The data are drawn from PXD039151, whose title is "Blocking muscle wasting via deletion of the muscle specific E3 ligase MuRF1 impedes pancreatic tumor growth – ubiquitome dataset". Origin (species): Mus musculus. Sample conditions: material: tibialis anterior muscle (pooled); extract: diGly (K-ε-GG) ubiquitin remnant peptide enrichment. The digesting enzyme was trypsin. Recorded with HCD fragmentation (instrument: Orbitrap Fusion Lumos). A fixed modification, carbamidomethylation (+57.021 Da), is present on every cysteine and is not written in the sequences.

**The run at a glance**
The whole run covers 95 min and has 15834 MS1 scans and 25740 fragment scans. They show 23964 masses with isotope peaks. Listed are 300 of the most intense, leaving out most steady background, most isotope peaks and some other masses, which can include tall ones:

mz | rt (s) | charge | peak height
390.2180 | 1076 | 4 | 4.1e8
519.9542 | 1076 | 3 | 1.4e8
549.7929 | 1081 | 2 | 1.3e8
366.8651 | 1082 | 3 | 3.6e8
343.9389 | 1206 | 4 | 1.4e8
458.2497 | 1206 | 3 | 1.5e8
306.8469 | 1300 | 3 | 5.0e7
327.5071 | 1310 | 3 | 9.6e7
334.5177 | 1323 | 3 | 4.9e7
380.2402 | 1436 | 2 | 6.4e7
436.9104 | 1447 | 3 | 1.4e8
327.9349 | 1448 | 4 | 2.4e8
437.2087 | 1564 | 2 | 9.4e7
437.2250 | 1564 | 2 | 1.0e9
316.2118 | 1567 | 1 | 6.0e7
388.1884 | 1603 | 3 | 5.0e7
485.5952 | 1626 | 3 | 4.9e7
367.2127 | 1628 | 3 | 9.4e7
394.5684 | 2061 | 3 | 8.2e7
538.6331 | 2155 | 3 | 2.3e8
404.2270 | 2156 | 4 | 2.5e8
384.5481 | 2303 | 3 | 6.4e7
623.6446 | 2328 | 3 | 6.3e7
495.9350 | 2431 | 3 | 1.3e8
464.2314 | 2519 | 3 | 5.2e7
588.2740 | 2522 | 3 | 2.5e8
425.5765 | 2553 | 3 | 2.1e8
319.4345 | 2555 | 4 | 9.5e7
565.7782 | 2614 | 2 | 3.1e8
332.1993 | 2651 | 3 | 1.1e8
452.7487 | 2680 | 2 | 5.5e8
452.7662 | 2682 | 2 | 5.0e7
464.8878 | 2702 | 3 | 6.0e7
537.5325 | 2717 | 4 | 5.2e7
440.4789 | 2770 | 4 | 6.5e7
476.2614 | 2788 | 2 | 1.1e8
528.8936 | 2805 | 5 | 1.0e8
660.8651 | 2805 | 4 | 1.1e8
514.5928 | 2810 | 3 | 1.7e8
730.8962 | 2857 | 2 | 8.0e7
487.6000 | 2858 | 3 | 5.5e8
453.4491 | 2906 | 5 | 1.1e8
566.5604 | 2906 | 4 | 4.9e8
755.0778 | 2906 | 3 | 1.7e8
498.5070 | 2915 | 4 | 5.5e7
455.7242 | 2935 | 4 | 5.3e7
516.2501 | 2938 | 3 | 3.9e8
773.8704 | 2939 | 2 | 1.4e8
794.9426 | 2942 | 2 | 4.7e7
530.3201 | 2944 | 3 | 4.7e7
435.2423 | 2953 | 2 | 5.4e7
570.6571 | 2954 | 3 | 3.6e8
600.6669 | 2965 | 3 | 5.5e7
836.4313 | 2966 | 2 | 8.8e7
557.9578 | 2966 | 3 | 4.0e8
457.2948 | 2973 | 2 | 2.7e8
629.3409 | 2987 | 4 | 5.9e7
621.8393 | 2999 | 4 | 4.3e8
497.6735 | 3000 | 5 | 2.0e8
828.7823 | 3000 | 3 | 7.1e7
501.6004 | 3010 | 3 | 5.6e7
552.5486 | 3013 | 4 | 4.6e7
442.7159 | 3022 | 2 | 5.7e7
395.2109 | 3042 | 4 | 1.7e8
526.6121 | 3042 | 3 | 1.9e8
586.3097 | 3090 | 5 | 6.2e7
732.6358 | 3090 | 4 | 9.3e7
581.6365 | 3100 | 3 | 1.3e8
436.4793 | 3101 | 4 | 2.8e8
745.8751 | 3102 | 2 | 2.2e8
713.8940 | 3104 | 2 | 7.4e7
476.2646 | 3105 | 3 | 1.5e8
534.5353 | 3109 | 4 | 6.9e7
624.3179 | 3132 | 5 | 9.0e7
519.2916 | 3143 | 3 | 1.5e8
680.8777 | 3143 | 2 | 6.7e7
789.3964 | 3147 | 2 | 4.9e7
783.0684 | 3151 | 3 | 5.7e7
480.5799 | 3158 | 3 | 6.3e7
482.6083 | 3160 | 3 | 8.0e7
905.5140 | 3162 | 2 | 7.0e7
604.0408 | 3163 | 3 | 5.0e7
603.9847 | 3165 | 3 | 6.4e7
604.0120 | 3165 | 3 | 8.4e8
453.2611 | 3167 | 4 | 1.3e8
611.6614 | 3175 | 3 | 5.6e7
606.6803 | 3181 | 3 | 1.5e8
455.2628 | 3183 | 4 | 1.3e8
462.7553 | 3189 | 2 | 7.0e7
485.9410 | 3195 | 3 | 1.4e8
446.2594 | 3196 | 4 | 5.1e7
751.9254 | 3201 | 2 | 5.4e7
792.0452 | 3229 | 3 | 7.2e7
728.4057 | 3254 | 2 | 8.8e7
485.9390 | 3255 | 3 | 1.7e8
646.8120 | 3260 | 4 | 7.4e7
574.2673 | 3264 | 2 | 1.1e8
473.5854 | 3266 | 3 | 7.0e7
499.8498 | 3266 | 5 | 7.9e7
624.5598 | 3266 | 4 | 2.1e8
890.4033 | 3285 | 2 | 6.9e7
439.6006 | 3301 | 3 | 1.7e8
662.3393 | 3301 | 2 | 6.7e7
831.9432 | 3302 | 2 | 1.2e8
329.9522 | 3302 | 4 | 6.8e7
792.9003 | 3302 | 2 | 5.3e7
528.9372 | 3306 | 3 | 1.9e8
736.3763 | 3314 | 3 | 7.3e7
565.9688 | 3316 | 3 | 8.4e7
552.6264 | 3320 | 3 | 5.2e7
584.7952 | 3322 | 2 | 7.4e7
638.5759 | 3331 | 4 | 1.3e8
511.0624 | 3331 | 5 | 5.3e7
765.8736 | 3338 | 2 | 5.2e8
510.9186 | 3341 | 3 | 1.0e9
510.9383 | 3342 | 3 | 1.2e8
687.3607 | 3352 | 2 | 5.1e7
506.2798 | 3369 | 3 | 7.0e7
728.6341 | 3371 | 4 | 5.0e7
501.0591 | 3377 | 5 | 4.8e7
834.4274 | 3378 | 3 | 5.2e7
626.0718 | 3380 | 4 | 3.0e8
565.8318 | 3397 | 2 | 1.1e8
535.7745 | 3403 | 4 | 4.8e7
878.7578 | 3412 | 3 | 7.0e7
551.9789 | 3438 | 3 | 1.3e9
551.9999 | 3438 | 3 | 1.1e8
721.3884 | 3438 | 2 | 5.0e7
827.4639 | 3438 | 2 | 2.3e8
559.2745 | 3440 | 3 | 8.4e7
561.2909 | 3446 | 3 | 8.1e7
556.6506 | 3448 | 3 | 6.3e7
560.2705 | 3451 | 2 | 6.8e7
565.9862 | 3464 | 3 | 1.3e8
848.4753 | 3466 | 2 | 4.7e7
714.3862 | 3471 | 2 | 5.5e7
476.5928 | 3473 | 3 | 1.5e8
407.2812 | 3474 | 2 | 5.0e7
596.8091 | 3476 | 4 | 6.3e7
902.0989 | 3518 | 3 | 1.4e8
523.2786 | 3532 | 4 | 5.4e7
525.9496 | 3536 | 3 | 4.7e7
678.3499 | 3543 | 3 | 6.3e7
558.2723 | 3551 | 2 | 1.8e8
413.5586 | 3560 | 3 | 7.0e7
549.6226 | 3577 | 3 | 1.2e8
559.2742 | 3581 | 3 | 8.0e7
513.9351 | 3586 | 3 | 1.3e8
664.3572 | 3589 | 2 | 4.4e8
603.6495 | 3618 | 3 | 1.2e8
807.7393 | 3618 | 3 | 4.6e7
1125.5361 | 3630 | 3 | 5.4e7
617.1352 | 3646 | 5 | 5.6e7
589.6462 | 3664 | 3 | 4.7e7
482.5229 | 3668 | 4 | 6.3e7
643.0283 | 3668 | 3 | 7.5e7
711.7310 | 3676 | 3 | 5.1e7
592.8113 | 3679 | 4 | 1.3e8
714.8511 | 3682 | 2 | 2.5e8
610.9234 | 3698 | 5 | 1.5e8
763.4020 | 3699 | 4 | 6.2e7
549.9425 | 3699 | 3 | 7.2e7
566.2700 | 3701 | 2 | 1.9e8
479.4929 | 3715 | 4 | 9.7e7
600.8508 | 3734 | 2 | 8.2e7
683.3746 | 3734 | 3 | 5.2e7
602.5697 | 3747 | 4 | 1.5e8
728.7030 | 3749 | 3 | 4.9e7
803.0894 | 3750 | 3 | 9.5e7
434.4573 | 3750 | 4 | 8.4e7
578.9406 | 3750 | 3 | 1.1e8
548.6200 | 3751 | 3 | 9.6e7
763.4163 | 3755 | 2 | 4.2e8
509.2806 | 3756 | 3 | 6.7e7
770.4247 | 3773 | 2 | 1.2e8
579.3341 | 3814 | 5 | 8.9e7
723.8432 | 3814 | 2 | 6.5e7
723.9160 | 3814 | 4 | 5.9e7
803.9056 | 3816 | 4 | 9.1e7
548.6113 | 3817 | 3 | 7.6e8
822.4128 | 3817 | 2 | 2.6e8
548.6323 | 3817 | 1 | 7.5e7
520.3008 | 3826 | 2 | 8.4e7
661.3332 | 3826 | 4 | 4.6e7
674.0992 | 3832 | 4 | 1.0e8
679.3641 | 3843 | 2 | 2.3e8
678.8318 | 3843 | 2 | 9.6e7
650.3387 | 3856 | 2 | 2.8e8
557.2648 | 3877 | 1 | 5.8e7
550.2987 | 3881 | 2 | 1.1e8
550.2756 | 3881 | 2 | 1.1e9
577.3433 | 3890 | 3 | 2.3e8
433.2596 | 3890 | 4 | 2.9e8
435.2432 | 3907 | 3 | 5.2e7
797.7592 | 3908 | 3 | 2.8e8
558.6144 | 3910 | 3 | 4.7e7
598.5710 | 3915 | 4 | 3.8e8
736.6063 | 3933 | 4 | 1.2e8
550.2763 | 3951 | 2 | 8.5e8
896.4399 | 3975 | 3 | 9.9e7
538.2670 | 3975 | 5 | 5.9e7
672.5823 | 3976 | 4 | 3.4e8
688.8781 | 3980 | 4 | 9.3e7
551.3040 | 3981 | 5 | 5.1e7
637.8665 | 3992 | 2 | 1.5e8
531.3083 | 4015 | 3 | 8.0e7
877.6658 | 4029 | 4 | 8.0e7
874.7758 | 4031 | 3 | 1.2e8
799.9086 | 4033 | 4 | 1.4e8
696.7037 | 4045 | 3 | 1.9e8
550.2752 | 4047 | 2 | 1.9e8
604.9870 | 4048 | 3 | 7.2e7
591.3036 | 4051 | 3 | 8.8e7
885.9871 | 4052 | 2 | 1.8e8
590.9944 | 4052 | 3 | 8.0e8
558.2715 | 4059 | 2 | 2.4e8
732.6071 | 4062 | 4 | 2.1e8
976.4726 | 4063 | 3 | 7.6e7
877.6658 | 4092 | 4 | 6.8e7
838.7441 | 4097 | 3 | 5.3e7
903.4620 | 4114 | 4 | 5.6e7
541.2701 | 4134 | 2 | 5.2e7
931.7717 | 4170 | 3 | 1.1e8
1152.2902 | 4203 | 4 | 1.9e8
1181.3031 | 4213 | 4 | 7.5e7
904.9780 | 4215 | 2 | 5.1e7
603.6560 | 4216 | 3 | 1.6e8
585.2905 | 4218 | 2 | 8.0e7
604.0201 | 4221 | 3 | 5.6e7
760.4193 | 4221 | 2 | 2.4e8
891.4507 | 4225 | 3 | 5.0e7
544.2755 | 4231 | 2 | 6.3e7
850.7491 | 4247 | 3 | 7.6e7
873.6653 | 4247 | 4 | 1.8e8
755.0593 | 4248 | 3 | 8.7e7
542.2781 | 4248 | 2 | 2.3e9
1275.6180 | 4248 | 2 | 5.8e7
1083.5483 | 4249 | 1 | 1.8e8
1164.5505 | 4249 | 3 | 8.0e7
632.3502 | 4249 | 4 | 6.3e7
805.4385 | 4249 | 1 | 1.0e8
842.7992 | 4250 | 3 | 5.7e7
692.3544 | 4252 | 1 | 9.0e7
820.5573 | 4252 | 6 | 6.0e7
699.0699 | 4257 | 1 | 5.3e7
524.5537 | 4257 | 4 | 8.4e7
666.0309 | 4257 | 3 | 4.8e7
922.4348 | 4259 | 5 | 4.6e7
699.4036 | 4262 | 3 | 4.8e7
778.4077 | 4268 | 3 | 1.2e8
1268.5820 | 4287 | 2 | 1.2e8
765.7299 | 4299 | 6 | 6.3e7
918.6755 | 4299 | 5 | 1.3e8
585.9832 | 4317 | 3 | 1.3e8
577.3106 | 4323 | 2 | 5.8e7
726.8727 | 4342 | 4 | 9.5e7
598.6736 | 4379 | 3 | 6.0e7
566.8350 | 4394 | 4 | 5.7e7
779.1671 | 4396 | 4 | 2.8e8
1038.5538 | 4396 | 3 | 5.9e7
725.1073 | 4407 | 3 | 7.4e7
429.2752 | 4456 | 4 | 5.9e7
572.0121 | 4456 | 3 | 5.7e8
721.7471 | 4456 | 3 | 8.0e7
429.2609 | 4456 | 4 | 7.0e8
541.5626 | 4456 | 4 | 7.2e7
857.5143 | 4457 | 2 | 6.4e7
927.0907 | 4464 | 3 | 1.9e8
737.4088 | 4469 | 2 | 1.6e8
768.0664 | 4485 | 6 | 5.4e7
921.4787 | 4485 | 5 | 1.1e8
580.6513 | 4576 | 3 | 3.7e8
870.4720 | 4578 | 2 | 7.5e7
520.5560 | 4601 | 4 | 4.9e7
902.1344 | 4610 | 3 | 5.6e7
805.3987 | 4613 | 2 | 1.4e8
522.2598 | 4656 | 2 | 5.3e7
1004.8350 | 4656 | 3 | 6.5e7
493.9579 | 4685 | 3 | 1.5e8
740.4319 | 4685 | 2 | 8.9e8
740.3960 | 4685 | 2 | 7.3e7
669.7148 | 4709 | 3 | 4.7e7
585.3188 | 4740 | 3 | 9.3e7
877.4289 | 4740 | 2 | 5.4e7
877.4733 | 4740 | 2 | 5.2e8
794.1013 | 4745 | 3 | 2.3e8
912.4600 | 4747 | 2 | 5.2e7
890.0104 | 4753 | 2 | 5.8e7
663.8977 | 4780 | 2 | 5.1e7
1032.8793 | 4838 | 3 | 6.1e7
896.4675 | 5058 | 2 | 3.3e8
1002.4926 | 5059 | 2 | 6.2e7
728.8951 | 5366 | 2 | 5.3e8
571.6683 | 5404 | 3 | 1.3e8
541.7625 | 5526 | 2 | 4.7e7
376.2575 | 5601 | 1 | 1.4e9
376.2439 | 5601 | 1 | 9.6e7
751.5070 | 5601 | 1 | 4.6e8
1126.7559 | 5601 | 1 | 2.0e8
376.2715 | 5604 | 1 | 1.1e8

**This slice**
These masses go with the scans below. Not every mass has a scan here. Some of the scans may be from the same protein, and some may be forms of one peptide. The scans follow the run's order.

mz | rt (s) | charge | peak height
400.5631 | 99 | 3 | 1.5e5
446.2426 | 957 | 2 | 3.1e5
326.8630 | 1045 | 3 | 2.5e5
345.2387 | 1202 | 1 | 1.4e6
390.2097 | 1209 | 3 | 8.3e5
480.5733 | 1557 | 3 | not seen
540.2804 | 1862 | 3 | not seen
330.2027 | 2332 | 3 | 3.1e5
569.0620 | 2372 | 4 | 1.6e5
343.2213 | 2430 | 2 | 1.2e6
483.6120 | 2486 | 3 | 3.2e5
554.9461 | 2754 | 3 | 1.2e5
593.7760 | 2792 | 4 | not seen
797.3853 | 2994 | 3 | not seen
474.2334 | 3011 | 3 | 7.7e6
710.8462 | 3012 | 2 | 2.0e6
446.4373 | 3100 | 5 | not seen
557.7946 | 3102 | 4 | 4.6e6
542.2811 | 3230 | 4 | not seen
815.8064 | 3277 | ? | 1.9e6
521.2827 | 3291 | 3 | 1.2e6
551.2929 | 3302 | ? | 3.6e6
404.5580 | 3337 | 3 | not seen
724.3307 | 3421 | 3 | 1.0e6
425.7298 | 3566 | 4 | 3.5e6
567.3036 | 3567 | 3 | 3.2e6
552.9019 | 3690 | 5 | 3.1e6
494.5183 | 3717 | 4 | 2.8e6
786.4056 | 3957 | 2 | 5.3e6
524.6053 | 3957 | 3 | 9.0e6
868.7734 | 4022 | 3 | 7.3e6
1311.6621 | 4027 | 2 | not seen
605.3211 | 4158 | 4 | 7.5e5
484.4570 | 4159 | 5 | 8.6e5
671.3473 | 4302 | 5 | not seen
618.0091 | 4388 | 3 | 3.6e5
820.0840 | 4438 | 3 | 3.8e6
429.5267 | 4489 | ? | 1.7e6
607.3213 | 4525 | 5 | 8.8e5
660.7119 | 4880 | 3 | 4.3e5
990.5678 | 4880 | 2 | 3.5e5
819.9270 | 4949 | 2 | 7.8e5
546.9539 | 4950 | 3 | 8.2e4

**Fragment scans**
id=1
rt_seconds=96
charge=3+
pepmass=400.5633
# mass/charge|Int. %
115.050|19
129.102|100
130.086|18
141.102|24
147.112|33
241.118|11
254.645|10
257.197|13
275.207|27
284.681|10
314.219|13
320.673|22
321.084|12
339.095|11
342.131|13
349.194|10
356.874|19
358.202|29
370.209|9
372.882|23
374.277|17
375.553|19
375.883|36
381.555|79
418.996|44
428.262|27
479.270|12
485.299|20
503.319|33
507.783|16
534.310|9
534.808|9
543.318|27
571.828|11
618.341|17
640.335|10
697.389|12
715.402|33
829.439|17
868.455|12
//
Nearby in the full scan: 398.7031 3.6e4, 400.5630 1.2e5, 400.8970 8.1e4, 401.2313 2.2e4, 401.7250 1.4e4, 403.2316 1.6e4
Fragment annotation:
129.10	y1-H2O
130.09	y1-NH3
147.11	y1
257.20	y2-H2O
275.21	y2
342.13	internal PDE
349.19	y6-H2O^2
358.20	y6^2
374.28	y3
479.27	y8^2
503.32	y4
618.34	y5
697.39	y6-H2O
715.40	y6
829.44	y7
Candidate peptides:
1) K(gg)KNPDEVKK, probability 95%
From: Parvalbumin alpha (Pvalb, P32848)

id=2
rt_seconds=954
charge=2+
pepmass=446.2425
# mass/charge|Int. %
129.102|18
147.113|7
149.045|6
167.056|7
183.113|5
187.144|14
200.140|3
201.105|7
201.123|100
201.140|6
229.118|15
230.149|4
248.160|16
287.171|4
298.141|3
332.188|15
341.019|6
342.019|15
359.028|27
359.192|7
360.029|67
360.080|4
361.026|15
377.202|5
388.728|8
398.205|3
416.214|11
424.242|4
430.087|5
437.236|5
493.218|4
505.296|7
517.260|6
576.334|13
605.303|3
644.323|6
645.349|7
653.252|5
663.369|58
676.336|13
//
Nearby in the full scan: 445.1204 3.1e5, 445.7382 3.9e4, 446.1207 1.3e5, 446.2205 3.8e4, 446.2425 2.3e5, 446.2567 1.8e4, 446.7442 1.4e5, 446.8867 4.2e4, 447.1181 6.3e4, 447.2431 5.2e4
Fragment annotation:
129.10	y1-H2O
147.11	y1
200.14	internal AK
201.12	a2
229.12	b2
230.15	y2-H2O
248.16	y2
287.17	internal SAK
298.14	b3-H2O
332.19	y6^2
359.19	y3-H2O
377.20	y3
388.73	y7^2
416.21	internal SAKE
437.24	p-H2O^2
505.30	y4
576.33	y5
644.32	b6
645.35	y6-H2O
663.37	y6
Candidate peptides:
1) DLSAKETK, probability 99%
From: Parvalbumin alpha (Pvalb, P32848)

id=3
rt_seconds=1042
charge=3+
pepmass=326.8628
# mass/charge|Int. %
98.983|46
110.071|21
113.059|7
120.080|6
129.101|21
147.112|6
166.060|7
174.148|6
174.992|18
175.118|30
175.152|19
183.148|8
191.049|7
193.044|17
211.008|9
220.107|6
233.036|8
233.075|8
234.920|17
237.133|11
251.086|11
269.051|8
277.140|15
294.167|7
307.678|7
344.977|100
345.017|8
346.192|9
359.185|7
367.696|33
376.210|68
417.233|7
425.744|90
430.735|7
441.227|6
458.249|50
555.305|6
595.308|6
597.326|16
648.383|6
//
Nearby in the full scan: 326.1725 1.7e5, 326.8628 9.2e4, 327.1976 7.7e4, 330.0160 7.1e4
Fragment annotation:
110.07	H immonium
175.12	y1
237.13	internal VH
294.17	internal HR
307.68	y4^2
367.70	y5-NH3^2
376.21	y5^2
417.23	y6-NH3^2
425.74	y6^2
441.23	y3-NH3
458.25	y3
597.33	y4-NH3
Candidate peptides:
1) KVHRPWR, probability 99%
From: Propionyl-CoA carboxylase beta chain, mitochondrial (Pccb, Q99MN9)

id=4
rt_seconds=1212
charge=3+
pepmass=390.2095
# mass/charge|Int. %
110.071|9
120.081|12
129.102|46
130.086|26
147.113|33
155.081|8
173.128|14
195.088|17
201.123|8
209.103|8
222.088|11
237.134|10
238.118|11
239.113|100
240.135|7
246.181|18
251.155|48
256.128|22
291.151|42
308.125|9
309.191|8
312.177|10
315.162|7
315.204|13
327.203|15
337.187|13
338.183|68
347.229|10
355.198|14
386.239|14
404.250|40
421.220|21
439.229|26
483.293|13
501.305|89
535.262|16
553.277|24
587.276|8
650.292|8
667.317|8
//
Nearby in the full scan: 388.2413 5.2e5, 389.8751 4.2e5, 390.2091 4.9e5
Fragment annotation: no ion series assigned
Candidate peptides: no peptide assigned
Part of the spectrum fits: THVTNNPGTVK, charge 3, m/z 389.88; its peaks: y1 147.11, b2 239.11, y2 246.18, b3 338.18, y3 347.23, y4 404.25, b4 439.23, y5 501.31, b6 667.32

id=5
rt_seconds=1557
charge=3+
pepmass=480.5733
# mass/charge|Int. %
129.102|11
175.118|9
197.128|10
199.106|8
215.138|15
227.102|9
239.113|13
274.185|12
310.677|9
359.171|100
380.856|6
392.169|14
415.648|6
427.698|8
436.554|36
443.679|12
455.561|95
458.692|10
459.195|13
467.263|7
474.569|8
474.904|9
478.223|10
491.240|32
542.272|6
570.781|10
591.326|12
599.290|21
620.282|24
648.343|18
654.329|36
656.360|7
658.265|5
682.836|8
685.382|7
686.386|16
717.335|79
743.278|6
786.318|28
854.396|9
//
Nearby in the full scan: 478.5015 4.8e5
Fragment annotation:
175.12	y1
199.11	internal PE-CO
215.14	a2
227.10	internal PE
239.11	internal TH
359.17	y6^2
392.17	y3
427.70	y7^2
467.26	b3-H2O
474.57	p-H2O^3
474.90	p-NH3^3
478.22	y8^2
491.24	y4
599.29	y9^2
620.28	y5
717.34	y6
854.40	y7
Candidate peptides:
1) ELK(gg)THPEVCGR, probability 99%
From: TRAF-type zinc finger domain-containing protein 1 (Trafd1, Q3UDK1)

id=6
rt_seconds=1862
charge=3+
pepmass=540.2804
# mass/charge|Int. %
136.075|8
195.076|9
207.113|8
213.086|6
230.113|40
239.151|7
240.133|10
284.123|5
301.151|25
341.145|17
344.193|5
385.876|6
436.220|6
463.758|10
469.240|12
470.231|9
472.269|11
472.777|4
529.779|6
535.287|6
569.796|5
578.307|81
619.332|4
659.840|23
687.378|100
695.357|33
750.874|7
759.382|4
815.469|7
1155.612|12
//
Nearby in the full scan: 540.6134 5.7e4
Fragment annotation:
136.08	Y immonium
213.09	b2-NH3
230.11	b2
284.12	b3-NH3
301.15	b3
341.15	internal PDQ
344.19	y7^2
463.76	y9-NH3^2
469.24	internal PDQK
472.27	y9^2
529.78	y10^2
569.80	y11-NH3^2
578.31	y11^2
659.84	y12^2
687.38	y7
695.36	y13^2
750.87	y14-NH3^2
759.38	y14^2
815.47	y8
1155.61	y11
Candidate peptides:
1) TQAYPDQKPGTSGLR, probability 99%
From: Phosphoglucomutase-1 (Pgm1, Q9D0F9)

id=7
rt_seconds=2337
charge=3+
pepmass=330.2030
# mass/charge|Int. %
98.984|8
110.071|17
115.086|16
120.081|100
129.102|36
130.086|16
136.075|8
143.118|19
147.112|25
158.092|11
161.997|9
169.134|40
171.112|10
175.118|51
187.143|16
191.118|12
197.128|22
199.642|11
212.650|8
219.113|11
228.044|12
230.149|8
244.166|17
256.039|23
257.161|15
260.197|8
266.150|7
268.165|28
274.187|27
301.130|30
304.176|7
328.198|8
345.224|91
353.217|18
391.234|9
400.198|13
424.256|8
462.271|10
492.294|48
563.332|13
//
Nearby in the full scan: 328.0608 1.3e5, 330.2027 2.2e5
Fragment annotation:
120.08	F immonium
143.12	internal VA-CO
158.09	y1-NH3
169.13	internal PV-CO
171.11	internal VA
175.12	y1
191.12	internal AF-CO
197.13	internal PV
219.11	internal AF
230.15	b2
257.16	y2-NH3
268.17	internal PVA
274.19	y2
328.20	y3-NH3
345.22	y3
492.29	y4
563.33	y5
Candidate peptides:
1) TKPVAFAVR, probability 98%
From: Isoform 2 of Voltage-dependent L-type calcium channel subunit beta-1 (Cacnb1, Q8R3Z5-2) (or a close relative)

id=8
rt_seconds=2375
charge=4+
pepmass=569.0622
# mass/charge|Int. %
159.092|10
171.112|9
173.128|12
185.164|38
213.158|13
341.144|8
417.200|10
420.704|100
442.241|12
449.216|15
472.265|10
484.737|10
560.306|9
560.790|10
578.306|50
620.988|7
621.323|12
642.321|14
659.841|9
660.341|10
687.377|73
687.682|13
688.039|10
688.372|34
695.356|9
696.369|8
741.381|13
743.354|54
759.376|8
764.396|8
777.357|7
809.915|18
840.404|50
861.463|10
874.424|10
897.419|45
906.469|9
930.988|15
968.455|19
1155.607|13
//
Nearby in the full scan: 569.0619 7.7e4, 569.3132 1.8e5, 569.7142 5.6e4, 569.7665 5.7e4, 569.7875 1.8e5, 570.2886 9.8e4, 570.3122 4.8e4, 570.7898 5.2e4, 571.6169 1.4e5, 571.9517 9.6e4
Compared with scan 6, this peptide measures about 654.40 Da heavier. Recurring here: scan 6's y7, y9^2, y11, y11^2, y12^2, y13^2 and y14^2.
Fragment annotation:
185.16	a2
213.16	b2
341.14	internal PDQ
472.27	y9^2
578.31	y11^2
620.99	y16^3
621.32	y16^3+i
659.84	y12^2
660.34	y12^2+i
687.38	y7
695.36	y13^2
759.38	y14^2
809.92	y15^2
930.99	y16^2
1155.61	y11
Candidate peptides:
1) IVTVK(gg)TQAYPDQKPGTSGLR, probability 90%
From: Phosphoglucomutase-1 (Pgm1, Q9D0F9)

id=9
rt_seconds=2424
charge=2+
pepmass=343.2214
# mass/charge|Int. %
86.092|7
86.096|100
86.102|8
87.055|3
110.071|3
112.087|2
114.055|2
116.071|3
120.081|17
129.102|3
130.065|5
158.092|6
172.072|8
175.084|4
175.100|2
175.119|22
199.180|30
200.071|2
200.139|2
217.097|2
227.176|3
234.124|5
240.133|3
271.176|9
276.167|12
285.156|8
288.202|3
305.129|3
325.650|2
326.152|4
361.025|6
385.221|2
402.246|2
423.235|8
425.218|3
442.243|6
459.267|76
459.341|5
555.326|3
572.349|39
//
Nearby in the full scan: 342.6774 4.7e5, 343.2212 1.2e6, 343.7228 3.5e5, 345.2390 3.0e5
Fragment annotation:
86.10	L/I immonium
112.09	R-NH3 immonium
158.09	y1-NH3
175.12	y1
199.18	a2
227.18	b2
285.16	internal GLGG
385.22	y4-NH3
402.25	y4
442.24	y5-NH3
459.27	y5
555.33	y6-NH3
572.35	y6
Candidate peptides:
1) LLGLGGR, probability 90%
From: Transmembrane protein 70, mitochondrial (Tmem70, Q921N7)

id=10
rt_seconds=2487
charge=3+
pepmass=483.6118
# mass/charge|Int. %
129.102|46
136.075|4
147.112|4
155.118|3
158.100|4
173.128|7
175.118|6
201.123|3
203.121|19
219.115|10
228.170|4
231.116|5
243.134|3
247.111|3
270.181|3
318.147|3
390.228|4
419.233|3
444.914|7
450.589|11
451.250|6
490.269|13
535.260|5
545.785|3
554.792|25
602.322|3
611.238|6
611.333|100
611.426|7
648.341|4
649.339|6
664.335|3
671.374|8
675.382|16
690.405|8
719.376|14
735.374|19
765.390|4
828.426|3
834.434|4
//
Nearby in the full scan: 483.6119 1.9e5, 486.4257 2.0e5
Fragment annotation:
136.08	Y immonium
175.12	y1
228.17	b2
243.13	internal LE
390.23	y6^2
419.23	b8-NH3^2
450.59	y11^3
490.27	y8^2
545.79	y9-H2O^2
554.79	y9^2
602.32	y10-H2O^2
611.33	y10^2
649.34	y5-NH3
675.38	y11^2
Candidate peptides:
1) VKLEAEIATYRR, probability 95%
From: Keratin, type I cytoskeletal 18 (Krt18, P05784) (or a close relative)

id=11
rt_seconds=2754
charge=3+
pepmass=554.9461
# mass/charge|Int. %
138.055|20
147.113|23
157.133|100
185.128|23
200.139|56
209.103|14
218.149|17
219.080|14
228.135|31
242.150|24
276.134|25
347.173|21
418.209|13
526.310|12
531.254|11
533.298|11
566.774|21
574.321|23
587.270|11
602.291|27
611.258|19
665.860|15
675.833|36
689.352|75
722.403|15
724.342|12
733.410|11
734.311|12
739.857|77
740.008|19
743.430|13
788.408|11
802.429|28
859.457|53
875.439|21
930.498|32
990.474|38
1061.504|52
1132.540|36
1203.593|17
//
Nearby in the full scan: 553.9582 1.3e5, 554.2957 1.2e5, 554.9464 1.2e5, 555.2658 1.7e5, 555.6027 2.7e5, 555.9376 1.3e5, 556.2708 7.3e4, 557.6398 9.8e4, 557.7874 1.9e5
Fragment annotation:
147.11	y1
157.13	a2
185.13	b2
242.15	b3
276.13	internal GAF
347.17	internal GAFA
526.31	y3
531.25	y8^2
566.77	y9^2
602.29	y10^2
675.83	y11^2
739.86	y13^2
788.41	b9
875.44	b10
990.47	y7
1061.50	y8
1132.54	y9
1203.59	y10
Candidate peptides:
1) AIGAFAAADSFDHK(gg)K, probability 99%
From: Parvalbumin alpha (Pvalb, P32848)
Probably mixed in: NLTEEM(ox)AGLDENIAK, charge 3, m/z 555.27; its peaks: y2 218.15, b2 228.14, y5 574.32, b5 587.27, y6 689.35, y7 802.43, y8 859.46

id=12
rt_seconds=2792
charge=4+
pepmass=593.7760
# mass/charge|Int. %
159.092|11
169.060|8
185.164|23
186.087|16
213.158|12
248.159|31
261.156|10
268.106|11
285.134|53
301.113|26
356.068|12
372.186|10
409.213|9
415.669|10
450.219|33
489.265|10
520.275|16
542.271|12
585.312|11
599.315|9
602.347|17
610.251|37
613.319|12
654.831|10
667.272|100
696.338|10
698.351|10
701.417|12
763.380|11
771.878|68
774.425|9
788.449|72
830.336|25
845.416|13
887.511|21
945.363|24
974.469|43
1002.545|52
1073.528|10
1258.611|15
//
Fragment annotation:
159.09	W immonium
248.16	y2
285.13	b2
409.21	b10^3
415.67	y7^2
450.22	y4
520.28	b9^2
610.25	y5
613.32	b10^2
654.83	b11-H2O^2
667.27	y6
771.88	b13^2
774.43	b6
830.34	y7
945.36	y8
Candidate peptides:
1) FHKFTIGHAWTTDYGCSDTK, probability 99%
From: Prolyl endopeptidase (Prep, Q9QUR6)
Probably mixed in: GQDVSVLEVGGK, charge 2, m/z 594.32; its peaks: b2 186.09, y3 261.16, b3 301.11, y5 489.27, y6 602.35, y7 701.42, y8 788.45, y10 1002.55

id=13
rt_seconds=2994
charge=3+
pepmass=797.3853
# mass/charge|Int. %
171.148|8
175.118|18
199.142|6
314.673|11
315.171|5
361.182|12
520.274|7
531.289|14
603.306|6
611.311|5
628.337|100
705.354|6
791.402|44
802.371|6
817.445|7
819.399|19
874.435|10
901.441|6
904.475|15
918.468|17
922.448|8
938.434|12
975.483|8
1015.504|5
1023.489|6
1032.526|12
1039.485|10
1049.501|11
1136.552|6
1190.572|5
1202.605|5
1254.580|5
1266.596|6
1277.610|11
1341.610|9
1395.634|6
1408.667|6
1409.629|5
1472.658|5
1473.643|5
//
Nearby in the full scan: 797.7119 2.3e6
Fragment annotation:
175.12	y1
314.67	y6^2
361.18	y3
520.27	b4
531.29	y5
611.31	y6-NH3
628.34	y6
705.35	b6
791.40	y7
802.37	b7-NH3
819.40	b7
901.44	b8-NH3
918.47	b8
922.45	y8
1015.50	b19^2
1023.49	y9
1266.60	b12
1472.66	y14
Candidate peptides:
1) KDLYANNVFSGGTTMYPGIADR, probability 75%

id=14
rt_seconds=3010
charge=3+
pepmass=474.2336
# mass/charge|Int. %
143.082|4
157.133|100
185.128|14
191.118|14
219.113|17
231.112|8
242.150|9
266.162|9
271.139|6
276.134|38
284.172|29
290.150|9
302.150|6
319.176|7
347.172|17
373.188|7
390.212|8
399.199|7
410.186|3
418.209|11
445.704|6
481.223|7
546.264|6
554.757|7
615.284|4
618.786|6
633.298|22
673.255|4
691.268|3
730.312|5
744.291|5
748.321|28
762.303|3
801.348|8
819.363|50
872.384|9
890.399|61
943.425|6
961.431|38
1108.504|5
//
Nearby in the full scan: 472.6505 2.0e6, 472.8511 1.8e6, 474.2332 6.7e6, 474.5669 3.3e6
Compared with scan 11, this peptide measures about 242.14 Da lighter. Shared peaks include scan 11's b2 and b3. Moved by the same mass, divided by the ion's charge: scan 11's y3 to 284.17 (y2 here), y7 to 748.32 (y6 here), y8 to 819.36 (y7 here), y8^2 to 410.19 (y7^2 here), y9 to 890.40 (y8 here).
Fragment annotation:
143.08	internal AA
157.13	a2
185.13	b2
191.12	internal AF-CO
219.11	internal AF
242.15	b3
266.16	y2-H2O
276.13	internal GAF
284.17	y2
290.15	internal AFA
347.17	internal GAFA
399.20	y3
410.19	y7^2
445.70	y8^2
481.22	y9^2
546.26	y4
554.76	y10^2
615.28	y5-H2O
618.79	y12^2
633.30	y5
730.31	y6-H2O
748.32	y6
801.35	y7-H2O
819.36	y7
872.38	y8-H2O
890.40	y8
943.43	y9-H2O
961.43	y9
1108.50	y10
Candidate peptides:
1) AIGAFAAADSFDHK, probability 99%
From: Parvalbumin alpha (Pvalb, P32848)

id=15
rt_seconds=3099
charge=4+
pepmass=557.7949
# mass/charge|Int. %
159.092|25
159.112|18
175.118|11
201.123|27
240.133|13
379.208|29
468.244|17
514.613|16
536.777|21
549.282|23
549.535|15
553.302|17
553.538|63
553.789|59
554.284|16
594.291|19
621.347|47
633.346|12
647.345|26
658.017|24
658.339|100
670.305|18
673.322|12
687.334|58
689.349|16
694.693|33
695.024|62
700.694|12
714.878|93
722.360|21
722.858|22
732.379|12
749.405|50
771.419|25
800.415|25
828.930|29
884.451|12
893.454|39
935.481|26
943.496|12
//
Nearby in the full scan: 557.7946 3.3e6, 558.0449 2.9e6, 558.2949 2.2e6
Fragment annotation:
159.09	W immonium
175.12	y1
240.13	b2-NH3
379.21	y3
468.24	y6^2
514.61	y11^3
536.78	y7^2
553.30	p-H2O^4
553.54	p-NH3^4
553.79	p-NH3^4+i
554.28	b5-H2O
594.29	y8^2
621.35	y4
647.35	b11^2
658.02	y15^3
658.34	y9^2
670.31	b6-NH3
687.33	b6
700.69	y16^3
714.88	y10^2
732.38	y5-NH3
749.41	y5
771.42	y11^2
800.42	b7
828.93	y12^2
884.45	y13-H2O^2
893.45	y13^2
935.48	y6
Candidate peptides:
1) KQSVEDILKDHWQK(gg)FGR, probability 99%
From: Phosphoglucomutase-1 (Pgm1, Q9D0F9)

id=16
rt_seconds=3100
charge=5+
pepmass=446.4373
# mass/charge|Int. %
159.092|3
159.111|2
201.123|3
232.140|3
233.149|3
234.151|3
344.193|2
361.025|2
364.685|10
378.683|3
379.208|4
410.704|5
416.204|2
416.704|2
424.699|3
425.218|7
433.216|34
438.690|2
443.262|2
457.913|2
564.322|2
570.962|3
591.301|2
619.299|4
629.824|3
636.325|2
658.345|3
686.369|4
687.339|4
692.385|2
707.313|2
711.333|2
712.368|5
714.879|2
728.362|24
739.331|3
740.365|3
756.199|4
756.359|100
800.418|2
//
Same neutral mass as scan 15, in a different charge state and at about the same time. A modification may sit on another residue here, which would move the fragments between the two sites. Shared peaks include that scan's b6, b7, y3, y9^2 and y10^2.
Fragment annotation:
159.09	W immonium
232.14	y2
344.19	b3
379.21	y3
443.26	b4
658.35	y9^2
687.34	b6
714.88	y10^2
800.42	b7
Candidate peptides:
1) KQSVEDILK(gg)DHWQKFGR, probability 55%
2) KQSVEDILKDHWQK(gg)FGR, probability 35%
From: Phosphoglucomutase-1 (Pgm1, Q9D0F9)

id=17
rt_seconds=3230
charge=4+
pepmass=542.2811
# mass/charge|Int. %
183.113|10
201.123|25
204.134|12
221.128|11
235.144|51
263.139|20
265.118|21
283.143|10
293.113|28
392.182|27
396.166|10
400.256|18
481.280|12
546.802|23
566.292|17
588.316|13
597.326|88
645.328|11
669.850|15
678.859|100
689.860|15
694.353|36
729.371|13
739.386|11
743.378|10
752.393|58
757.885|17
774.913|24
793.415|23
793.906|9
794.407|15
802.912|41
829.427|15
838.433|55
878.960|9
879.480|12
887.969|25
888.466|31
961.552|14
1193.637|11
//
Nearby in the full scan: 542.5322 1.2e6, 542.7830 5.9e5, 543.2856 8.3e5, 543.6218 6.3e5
Fragment annotation:
204.13	y2
235.14	a2
263.14	b2
265.12	internal YT
293.11	internal YE
392.18	b3
400.26	y4
481.28	y8^2
546.80	y9^2
588.32	y10-H2O^2
597.33	y10^2
645.33	b6-H2O
669.85	y11-H2O^2
678.86	y11^2
743.38	y12-H2O^2
752.39	y12^2
793.91	y13-H2O^2
794.41	y13-NH3^2
802.91	y13^2
829.43	y14-H2O^2
838.43	y14^2
878.96	y15-H2O^2
887.97	y15^2
888.47	y15^2+i
961.55	y8
1193.64	y10
Candidate peptides:
1) VYEVATFYTMYNRKPVGK, probability 99%
From: NADH dehydrogenase [ubiquinone] flavoprotein 2, mitochondrial (Ndufv2, Q9D6J6)

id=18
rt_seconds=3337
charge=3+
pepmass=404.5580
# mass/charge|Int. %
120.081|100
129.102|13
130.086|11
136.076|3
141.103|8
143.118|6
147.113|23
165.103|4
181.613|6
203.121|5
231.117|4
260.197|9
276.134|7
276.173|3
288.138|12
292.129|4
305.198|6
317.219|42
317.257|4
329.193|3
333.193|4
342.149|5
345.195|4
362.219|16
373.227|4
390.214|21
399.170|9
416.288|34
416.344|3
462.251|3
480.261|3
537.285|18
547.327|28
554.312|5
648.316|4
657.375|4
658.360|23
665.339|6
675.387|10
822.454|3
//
Fragment annotation:
120.08	F immonium
129.10	y1-H2O
130.09	y1-NH3
147.11	y1
203.12	internal MV-CO
231.12	internal MV
260.20	y2
276.13	internal FQ
288.14	internal MVG
317.22	y3
362.22	a2
390.21	b2
416.29	y4
537.29	b3
547.33	y5
648.32	b4-NH3
658.36	y6-NH3
665.34	b4
675.39	y6
822.45	y7
Candidate peptides:
1) K(gg)FFQMVGLK, probability 99%
From: Parvalbumin alpha (Pvalb, P32848)

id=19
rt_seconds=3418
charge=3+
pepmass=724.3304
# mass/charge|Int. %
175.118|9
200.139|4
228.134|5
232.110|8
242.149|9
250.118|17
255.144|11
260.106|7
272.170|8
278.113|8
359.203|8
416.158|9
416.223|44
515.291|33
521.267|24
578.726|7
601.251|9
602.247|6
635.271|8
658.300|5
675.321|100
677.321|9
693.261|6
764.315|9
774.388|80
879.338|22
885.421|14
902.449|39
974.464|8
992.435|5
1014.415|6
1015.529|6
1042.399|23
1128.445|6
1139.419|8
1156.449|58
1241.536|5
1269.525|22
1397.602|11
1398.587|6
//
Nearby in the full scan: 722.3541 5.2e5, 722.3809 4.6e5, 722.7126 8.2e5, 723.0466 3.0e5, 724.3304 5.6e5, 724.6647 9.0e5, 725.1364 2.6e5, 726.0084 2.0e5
Fragment annotation:
175.12	y1
200.14	internal NL-CO
228.13	internal NL
242.15	internal LQ
250.12	a2
255.14	y2-NH3
260.11	b2-H2O
272.17	y2
278.11	b2
359.20	y3
416.22	y4
515.29	y5
578.73	b8^2
601.25	b4
635.27	b9^2
658.30	y6-NH3
675.32	y6
764.32	b5
774.39	y7
879.34	b6
885.42	y8-NH3
902.45	y8
1015.53	y9
1042.40	b7
1128.45	a8
1139.42	b8-NH3
1156.45	b8
1241.54	a9
1269.53	b9
Candidate peptides:
1) NYWHYDYNLQVCVGSPR, probability 99%
From: Mast cell protease 4 (Mcpt4, P21812)

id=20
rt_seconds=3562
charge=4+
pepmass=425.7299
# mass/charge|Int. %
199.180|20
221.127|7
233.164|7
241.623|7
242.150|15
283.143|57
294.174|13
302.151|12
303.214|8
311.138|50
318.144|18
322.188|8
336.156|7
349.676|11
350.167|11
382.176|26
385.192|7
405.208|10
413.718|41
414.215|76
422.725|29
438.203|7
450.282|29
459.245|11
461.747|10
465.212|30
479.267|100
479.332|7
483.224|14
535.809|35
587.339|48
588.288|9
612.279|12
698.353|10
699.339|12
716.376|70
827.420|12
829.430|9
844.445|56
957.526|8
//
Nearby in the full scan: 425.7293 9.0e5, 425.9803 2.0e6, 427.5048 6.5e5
Fragment annotation:
242.15	internal IQ
283.14	a2
294.17	y4^2
303.21	y2
311.14	b2
318.14	internal YAT-H2O
336.16	internal YAT
382.18	b3
413.72	y6-H2O^2
414.22	y6-NH3^2
422.73	y6^2
450.28	y3
465.21	b4-H2O
479.27	y7^2
483.22	b4
535.81	y8^2
587.34	y4
612.28	b5-H2O
827.42	y6-NH3
844.45	y6
957.53	y7
Candidate peptides:
1) FYATFLIQEHFRK, probability 99%
From: Voltage-dependent L-type calcium channel subunit alpha-1S (Cacna1s, Q02789)

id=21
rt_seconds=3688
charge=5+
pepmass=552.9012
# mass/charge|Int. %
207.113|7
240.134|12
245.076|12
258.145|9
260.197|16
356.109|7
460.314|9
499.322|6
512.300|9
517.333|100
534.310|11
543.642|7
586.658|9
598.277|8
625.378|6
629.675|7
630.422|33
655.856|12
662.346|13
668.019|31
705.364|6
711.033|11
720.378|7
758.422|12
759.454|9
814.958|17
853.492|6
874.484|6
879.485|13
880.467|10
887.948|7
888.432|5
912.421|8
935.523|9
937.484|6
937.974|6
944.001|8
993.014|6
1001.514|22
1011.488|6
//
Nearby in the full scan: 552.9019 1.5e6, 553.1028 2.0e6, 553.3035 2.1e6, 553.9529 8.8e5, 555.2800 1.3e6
Fragment annotation:
240.13	internal LGS-H2O
245.08	internal ED
258.15	internal LGS
260.20	y2
460.31	y4
499.32	y5-H2O
512.30	b4
517.33	y5
543.64	b14^3
586.66	b15^3
625.38	b5
629.68	b16^3
630.42	y6
668.02	b17^3
711.03	b18^3
758.42	b13^2
759.45	y7
814.96	b14^2
853.49	b7
874.48	y8
879.49	b15^2
944.00	b16^2
993.01	b17-NH3^2
1001.51	b17^2
Candidate peptides:
1) KVFHILDKDKSGFIEEDELGSILK, probability 99%
From: Parvalbumin alpha (Pvalb, P32848)

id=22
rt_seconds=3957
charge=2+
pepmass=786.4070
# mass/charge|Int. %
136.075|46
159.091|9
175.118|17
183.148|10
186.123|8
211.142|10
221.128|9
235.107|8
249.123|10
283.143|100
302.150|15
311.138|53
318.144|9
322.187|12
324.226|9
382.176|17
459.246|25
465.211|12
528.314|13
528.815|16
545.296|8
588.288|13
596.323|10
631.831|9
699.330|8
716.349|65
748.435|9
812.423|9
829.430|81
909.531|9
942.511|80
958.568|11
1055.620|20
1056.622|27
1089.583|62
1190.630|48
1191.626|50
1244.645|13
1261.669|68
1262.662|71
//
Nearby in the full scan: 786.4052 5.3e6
Against scan 20, this peptide measures about 128.09 Da lighter. Recurring here: that scan's b2 and b3. Shifted by that mass: that scan's y2 to 175.12 (y1 here), y3 to 322.19 (y2 here), y4 to 459.25 (y3 here), y6 to 716.35 (y5 here), y7 to 829.43 (y6 here).
Fragment annotation:
136.08	Y immonium
175.12	y1
221.13	internal TF-CO
235.11	internal YA
249.12	internal TF
283.14	a2
311.14	b2
322.19	y2
382.18	b3
459.25	y3
465.21	b4-H2O
545.30	y8^2
588.29	y4
716.35	y5
829.43	y6
942.51	y7
1089.58	y8
1190.63	y9
1191.63	y9+i
1244.65	y10-NH3
1261.67	y10
1262.66	y10+i
Candidate peptides:
1) FYATFLIQEHFR, probability 99%
From: Voltage-dependent L-type calcium channel subunit alpha-1S (Cacna1s, Q02789)

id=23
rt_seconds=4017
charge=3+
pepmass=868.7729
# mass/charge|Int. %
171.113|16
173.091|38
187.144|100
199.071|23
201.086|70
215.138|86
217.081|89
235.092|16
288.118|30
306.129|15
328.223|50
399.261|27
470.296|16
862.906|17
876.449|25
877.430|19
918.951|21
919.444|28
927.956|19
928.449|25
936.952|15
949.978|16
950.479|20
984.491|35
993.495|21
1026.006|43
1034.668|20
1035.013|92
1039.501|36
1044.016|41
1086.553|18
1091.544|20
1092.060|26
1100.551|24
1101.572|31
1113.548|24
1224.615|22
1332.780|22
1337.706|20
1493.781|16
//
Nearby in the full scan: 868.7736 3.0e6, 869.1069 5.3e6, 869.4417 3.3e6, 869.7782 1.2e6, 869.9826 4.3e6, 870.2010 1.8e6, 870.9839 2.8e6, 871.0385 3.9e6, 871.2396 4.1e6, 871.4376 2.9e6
Fragment annotation:
171.11	internal IG
173.09	internal AE-CO
187.14	a2
201.09	internal AE
215.14	b2
217.08	y2-H2O
235.09	y2
288.12	y3-H2O
306.13	y3
328.22	b3
399.26	b4
470.30	b5
876.45	b18^2
949.98	b19^2
950.48	b19^2+i
984.49	b20-H2O^2
993.50	b20^2
1035.01	b21-H2O^2
1039.50	b11
1044.02	b21^2
1091.54	b22-H2O^2
1100.55	b22^2
1224.62	b13
1337.71	b14
1493.78	b16
Candidate peptides:
1) TLLAAGD(-h2o)KDGDGKIGVEEFSTLVAES, probability 30%
2) TLLAAGDKD(-h2o)GDGKIGVEEFSTLVAES, probability 30%
3) TLLAAGDKDGD(-h2o)GKIGVEEFSTLVAES, probability 30%
From: Parvalbumin alpha (Pvalb, P32848)

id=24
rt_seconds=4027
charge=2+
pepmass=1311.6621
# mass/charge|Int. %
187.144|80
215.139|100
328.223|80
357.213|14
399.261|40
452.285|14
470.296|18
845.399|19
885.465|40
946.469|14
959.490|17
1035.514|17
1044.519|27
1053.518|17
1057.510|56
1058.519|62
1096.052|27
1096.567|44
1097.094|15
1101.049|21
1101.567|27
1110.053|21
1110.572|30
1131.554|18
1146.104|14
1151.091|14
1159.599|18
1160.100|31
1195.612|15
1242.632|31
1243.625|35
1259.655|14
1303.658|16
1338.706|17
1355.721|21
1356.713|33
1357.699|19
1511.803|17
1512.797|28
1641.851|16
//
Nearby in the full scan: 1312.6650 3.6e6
Fragment annotation:
187.14	a2
215.14	b2
328.22	b3
399.26	b4
452.29	b5-H2O
470.30	b5
885.47	b9
1057.51	b11
1058.52	b11+i
1101.05	b22-NH3^2
1242.63	b13
1243.63	b13+i
1355.72	b14
1356.71	b14+i
1511.80	b16
1512.80	b16+i
Candidate peptides:
1) TLLAAGDKDGDGKIGVEEFSTLVAES, probability 90%
From: Parvalbumin alpha (Pvalb, P32848)

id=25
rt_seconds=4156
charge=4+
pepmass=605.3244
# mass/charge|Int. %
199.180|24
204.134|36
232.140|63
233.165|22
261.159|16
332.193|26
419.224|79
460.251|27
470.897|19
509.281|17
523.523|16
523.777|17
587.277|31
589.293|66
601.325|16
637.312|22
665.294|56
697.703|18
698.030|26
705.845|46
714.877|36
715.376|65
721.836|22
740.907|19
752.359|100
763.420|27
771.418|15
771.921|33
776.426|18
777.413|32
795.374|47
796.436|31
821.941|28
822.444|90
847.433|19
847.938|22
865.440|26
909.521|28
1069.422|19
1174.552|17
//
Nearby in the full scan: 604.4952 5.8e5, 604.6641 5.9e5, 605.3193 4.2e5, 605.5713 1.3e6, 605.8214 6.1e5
Fragment annotation:
232.14	y2
460.25	y4
470.90	y12^3
523.52	y18^4
523.78	y18^4+i
589.29	y5
637.31	y11^2
697.70	y18^3
705.85	y12^2
752.36	y6
777.41	b14^2
796.44	b7
847.43	y15^2
847.94	y15^2+i
865.44	y7
909.52	b8
1174.55	y10
Candidate peptides:
1) VDLHFIALVHVDGHLYELDGR, probability 90%
From: Ubiquitin carboxyl-terminal hydrolase isozyme L3 (Uchl3, Q9JKB1)

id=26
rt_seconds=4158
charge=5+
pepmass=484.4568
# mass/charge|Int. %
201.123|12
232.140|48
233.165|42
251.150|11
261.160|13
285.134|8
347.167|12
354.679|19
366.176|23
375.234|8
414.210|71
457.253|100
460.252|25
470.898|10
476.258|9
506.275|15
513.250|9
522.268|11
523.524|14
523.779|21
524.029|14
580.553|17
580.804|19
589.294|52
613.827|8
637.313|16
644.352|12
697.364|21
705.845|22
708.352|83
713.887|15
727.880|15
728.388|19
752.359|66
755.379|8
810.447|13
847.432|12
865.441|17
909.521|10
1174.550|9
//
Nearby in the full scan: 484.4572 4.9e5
Same neutral mass as scan 25, in a different charge state and at about the same time. Shared peaks include that scan's y5, y6, y7, y10, y11^2, y12^2, y12^3 and y15^2.
Fragment annotation:
232.14	y2
347.17	y3
366.18	internal DLH
460.25	y4
470.90	y12^3
513.25	internal DLHF
589.29	y5
637.31	y11^2
705.85	y12^2
752.36	y6
755.38	y13^2
847.43	y15^2
865.44	y7
909.52	b8
1174.55	y10
Candidate peptides:
1) VDLHFIALVHVDGHLYELDGR, probability 99%
From: Ubiquitin carboxyl-terminal hydrolase isozyme L3 (Uchl3, Q9JKB1)

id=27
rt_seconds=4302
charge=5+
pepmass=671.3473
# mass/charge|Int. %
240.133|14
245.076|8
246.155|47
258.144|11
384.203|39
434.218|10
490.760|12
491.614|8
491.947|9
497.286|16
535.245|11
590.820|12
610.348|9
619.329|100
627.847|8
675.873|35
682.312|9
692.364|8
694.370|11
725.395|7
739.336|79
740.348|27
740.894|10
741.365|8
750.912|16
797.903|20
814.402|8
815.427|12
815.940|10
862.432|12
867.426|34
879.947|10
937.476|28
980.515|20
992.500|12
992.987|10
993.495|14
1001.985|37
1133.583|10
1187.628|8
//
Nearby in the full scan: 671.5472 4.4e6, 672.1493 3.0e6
Fragment annotation:
240.13	internal LGS-H2O
245.08	internal ED
246.16	y2
258.14	internal LGS
384.20	b3
434.22	y8^2
490.76	y9^2
497.29	b4
535.25	y5
590.82	y11^2
619.33	y12^2
675.87	y13^2
682.31	y6
694.37	b12^2
725.40	b6
739.34	y7
750.91	b13^2
797.90	y15^2
815.43	b14^2
862.43	y16^2
867.43	y8
879.95	b15^2
937.48	b16^2
980.52	y9
992.99	b17-H2O^2
993.50	b17-H2O^2+i
1001.99	b17^2
Candidate peptides:
1) VFHILDKDKSGFIEEDELGSILKGFSSDAR, probability 99%
From: Parvalbumin alpha (Pvalb, P32848)

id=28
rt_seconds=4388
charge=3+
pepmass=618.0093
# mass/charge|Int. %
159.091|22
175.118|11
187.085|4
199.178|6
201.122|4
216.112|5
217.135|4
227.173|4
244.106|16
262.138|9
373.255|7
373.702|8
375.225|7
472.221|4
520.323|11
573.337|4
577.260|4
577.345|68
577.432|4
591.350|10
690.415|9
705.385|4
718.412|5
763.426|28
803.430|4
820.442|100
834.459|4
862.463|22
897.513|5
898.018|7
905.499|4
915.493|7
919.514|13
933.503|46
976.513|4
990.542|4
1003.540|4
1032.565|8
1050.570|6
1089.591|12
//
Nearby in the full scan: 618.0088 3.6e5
Fragment annotation:
159.09	W immonium
175.12	y1
216.11	internal GW-CO
244.11	internal GW
373.26	y3
373.70	y6-NH3^2
520.32	y4
573.34	b5-H2O
577.35	y5
591.35	b5
690.42	b6
763.43	y6
820.44	y7
862.46	b8
915.49	b9-H2O
919.51	y8
933.50	b9
990.54	y9
1032.57	b10
1089.59	b11
Candidate peptides:
1) KTFTIVGDAVGWGFVVR, probability 99%
From: DEP domain-containing mTOR-interacting protein (Deptor, Q570Y9)

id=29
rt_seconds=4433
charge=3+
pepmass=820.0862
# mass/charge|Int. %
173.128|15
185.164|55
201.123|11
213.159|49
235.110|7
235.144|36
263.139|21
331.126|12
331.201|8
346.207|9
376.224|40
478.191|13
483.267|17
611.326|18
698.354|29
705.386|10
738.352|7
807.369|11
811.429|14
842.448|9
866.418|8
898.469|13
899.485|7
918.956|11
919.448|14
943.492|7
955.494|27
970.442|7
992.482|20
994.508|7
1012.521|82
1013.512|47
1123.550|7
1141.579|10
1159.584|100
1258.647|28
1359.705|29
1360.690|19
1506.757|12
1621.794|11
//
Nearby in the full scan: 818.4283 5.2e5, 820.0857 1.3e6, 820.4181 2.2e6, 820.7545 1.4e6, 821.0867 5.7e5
Fragment annotation:
173.13	internal TV-CO
185.16	a2
201.12	internal TV
213.16	b2
235.14	internal VY-CO
263.14	internal VY
331.13	internal SQD
346.21	y3
376.22	b3
478.19	internal FSQD
483.27	y4
611.33	y6
698.35	y7
811.43	y8
866.42	y17-H2O^2
898.47	y9
918.96	y18^2
955.49	y10
992.48	y19^2
994.51	y11-H2O
1012.52	y11
1123.55	y21^2
1141.58	y12-H2O
1159.58	y12
1258.65	y13
1359.71	y14
1506.76	y15
1621.79	y16
Candidate peptides:
1) LVYVFSQDFTVFGGSLSGAHAQK, probability 99%
From: Propionyl-CoA carboxylase beta chain, mitochondrial (Pccb, Q99MN9)

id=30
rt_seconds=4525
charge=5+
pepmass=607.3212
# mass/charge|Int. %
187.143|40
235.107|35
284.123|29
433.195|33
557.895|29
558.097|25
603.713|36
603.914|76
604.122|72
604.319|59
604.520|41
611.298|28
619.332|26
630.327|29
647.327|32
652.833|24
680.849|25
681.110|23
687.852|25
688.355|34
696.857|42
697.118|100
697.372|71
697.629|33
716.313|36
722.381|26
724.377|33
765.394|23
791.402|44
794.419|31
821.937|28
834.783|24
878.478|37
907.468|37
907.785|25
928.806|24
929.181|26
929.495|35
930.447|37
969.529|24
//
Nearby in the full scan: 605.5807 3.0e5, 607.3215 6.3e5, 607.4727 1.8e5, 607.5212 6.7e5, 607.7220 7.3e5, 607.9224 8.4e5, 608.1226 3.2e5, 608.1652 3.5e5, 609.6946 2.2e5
Fragment annotation: no ion series assigned
Candidate peptides: unassigned

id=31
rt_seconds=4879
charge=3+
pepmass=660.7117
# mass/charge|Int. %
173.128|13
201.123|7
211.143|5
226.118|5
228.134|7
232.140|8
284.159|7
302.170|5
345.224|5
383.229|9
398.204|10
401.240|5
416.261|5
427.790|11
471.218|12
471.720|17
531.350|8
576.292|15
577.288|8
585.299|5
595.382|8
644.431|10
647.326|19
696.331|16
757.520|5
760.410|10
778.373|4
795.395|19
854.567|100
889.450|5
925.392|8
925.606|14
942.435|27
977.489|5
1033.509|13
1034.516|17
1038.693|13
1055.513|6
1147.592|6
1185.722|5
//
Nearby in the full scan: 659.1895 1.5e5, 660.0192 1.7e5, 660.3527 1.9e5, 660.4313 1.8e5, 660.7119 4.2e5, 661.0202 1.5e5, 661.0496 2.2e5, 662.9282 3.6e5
Fragment annotation:
211.14	internal PL
226.12	internal PQ
228.13	b2
427.79	y8^2
471.22	b4
531.35	y5
595.38	internal PLISIA
644.43	y6
696.33	b6
757.52	y7
778.37	b7-NH3
795.40	b7
854.57	y8
925.61	y9
942.44	b8
1038.69	y10
1055.51	b9
1185.72	y11
Candidate peptides:
1) INQDPQVM(ox)LAPLISIALK, probability 99%
From: Phosphoglucomutase-1 (Pgm1, Q9D0F9)
Probably mixed in: SITVIGGGFLGSELACALGR, charge 3, m/z 660.02; its peaks: b2 201.12, y2 232.14, b3 302.17, y3 345.22, b4 401.24, y4 416.26, y5 576.29, y6 647.33, y7 760.41, y8 889.45, y10 1033.51

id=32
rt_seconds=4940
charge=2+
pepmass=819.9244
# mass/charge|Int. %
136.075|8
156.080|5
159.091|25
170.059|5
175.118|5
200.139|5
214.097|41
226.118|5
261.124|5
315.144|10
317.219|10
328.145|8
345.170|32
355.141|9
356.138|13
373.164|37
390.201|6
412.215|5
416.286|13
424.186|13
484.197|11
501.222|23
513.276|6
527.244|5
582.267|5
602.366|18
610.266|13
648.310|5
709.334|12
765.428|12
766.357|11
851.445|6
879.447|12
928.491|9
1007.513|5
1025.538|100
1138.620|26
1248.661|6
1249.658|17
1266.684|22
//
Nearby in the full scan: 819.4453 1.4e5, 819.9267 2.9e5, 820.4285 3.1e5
Fragment annotation:
136.08	Y immonium
159.09	W immonium
261.12	internal PY
315.14	internal WQ
317.22	y3
345.17	a2
373.16	b2
416.29	y4
424.19	internal PYY
484.20	b3-NH3
501.22	b3
513.28	y8^2
602.37	y5
610.27	internal PYYW
709.33	internal PYYWV
765.43	y6
766.36	internal PYYWVG
928.49	y7
1025.54	y8
1138.62	y9
1249.66	y10-NH3
1266.68	y10
Candidate peptides:
1) WWQLPYYWVGIK, probability 99%
From: Glycerol-3-phosphate dehydrogenase, mitochondrial (Gpd2, Q64521)

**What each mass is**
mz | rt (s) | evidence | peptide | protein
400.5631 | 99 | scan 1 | K(gg)KNPDEVKK | Pvalb
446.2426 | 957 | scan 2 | DLSAKETK | Pvalb
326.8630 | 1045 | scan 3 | KVHRPWR | Pccb
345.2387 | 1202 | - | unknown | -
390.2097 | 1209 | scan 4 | unknown | -
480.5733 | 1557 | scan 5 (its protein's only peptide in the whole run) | ELK(gg)THPEVCGR | Trafd1 (rests on one peptide)
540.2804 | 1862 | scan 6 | TQAYPDQKPGTSGLR | Pgm1
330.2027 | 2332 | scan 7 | TKPVAFAVR | Cacnb1 (or a close relative)
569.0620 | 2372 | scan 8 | IVTVK(gg)TQAYPDQKPGTSGLR | Pgm1
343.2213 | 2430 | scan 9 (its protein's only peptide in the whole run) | LLGLGGR | Tmem70 (rests on one peptide)
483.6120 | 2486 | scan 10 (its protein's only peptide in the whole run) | VKLEAEIATYRR | Krt18 (or a close relative) (rests on one peptide)
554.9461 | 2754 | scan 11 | AIGAFAAADSFDHK(gg)K | Pvalb
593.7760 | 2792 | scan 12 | FHKFTIGHAWTTDYGCSDTK | Prep
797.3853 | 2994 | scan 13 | KDLYANNVFSGGTTMYPGIADR (uncertain) | -
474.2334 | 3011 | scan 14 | AIGAFAAADSFDHK | Pvalb
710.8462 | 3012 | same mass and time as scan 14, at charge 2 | AIGAFAAADSFDHK | Pvalb
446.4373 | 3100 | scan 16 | KQSVEDILK(gg)DHWQKFGR (site uncertain) | Pgm1
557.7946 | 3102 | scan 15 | KQSVEDILKDHWQK(gg)FGR | Pgm1
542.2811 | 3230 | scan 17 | VYEVATFYTMYNRKPVGK | Ndufv2
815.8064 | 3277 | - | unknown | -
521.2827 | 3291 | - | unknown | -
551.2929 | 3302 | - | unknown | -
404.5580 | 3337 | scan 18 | K(gg)FFQMVGLK | Pvalb
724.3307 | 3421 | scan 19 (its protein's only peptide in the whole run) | NYWHYDYNLQVCVGSPR | Mcpt4 (rests on one peptide)
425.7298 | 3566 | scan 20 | FYATFLIQEHFRK | Cacna1s
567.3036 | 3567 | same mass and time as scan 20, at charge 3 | FYATFLIQEHFRK | Cacna1s
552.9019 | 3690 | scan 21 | KVFHILDKDKSGFIEEDELGSILK | Pvalb
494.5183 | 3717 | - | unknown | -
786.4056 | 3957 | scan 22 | FYATFLIQEHFR | Cacna1s
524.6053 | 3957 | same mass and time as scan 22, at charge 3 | FYATFLIQEHFR | Cacna1s
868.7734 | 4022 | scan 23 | TLLAAGD(-h2o)KDGDGKIGVEEFSTLVAES (site uncertain) | Pvalb
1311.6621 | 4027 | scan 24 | TLLAAGDKDGDGKIGVEEFSTLVAES | Pvalb
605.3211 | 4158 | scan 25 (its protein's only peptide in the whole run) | VDLHFIALVHVDGHLYELDGR | Uchl3 (rests on one peptide)
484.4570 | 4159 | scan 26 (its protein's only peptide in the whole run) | VDLHFIALVHVDGHLYELDGR | Uchl3 (rests on one peptide)
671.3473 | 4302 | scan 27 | VFHILDKDKSGFIEEDELGSILKGFSSDAR | Pvalb
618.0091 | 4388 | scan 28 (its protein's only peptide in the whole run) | KTFTIVGDAVGWGFVVR | Deptor (rests on one peptide)
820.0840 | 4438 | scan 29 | LVYVFSQDFTVFGGSLSGAHAQK | Pccb
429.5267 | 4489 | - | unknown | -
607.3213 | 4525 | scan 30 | unknown | -
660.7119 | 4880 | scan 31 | INQDPQVM(ox)LAPLISIALK | Pgm1
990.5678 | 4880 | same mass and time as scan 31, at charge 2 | INQDPQVM(ox)LAPLISIALK | Pgm1
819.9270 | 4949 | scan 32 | WWQLPYYWVGIK | Gpd2
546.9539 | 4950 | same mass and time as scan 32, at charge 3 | WWQLPYYWVGIK | Gpd2

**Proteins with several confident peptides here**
- Scans 1, 2, 11, 14, 18, 21, 23, 24 and 27: 8 peptides of Parvalbumin alpha (Pvalb, P32848). These scans cover residues 15-110 of its 110 residues.
- Scans 3 and 29: 2 peptides of Propionyl-CoA carboxylase beta chain, mitochondrial (Pccb, Q99MN9). These scans cover residues 120-142 and 528-534 of its 541 residues.
- Scans 6, 8, 15, 16 and 31: 4 peptides of Phosphoglucomutase-1 (Pgm1, Q9D0F9). These scans cover residues 4-23, 406-422 and 528-545 of its 562 residues.
- Scans 20 and 22: 2 peptides of Voltage-dependent L-type calcium channel subunit alpha-1S (Cacna1s, Q02789). These scans cover residues 1523-1535 of its 1852 residues.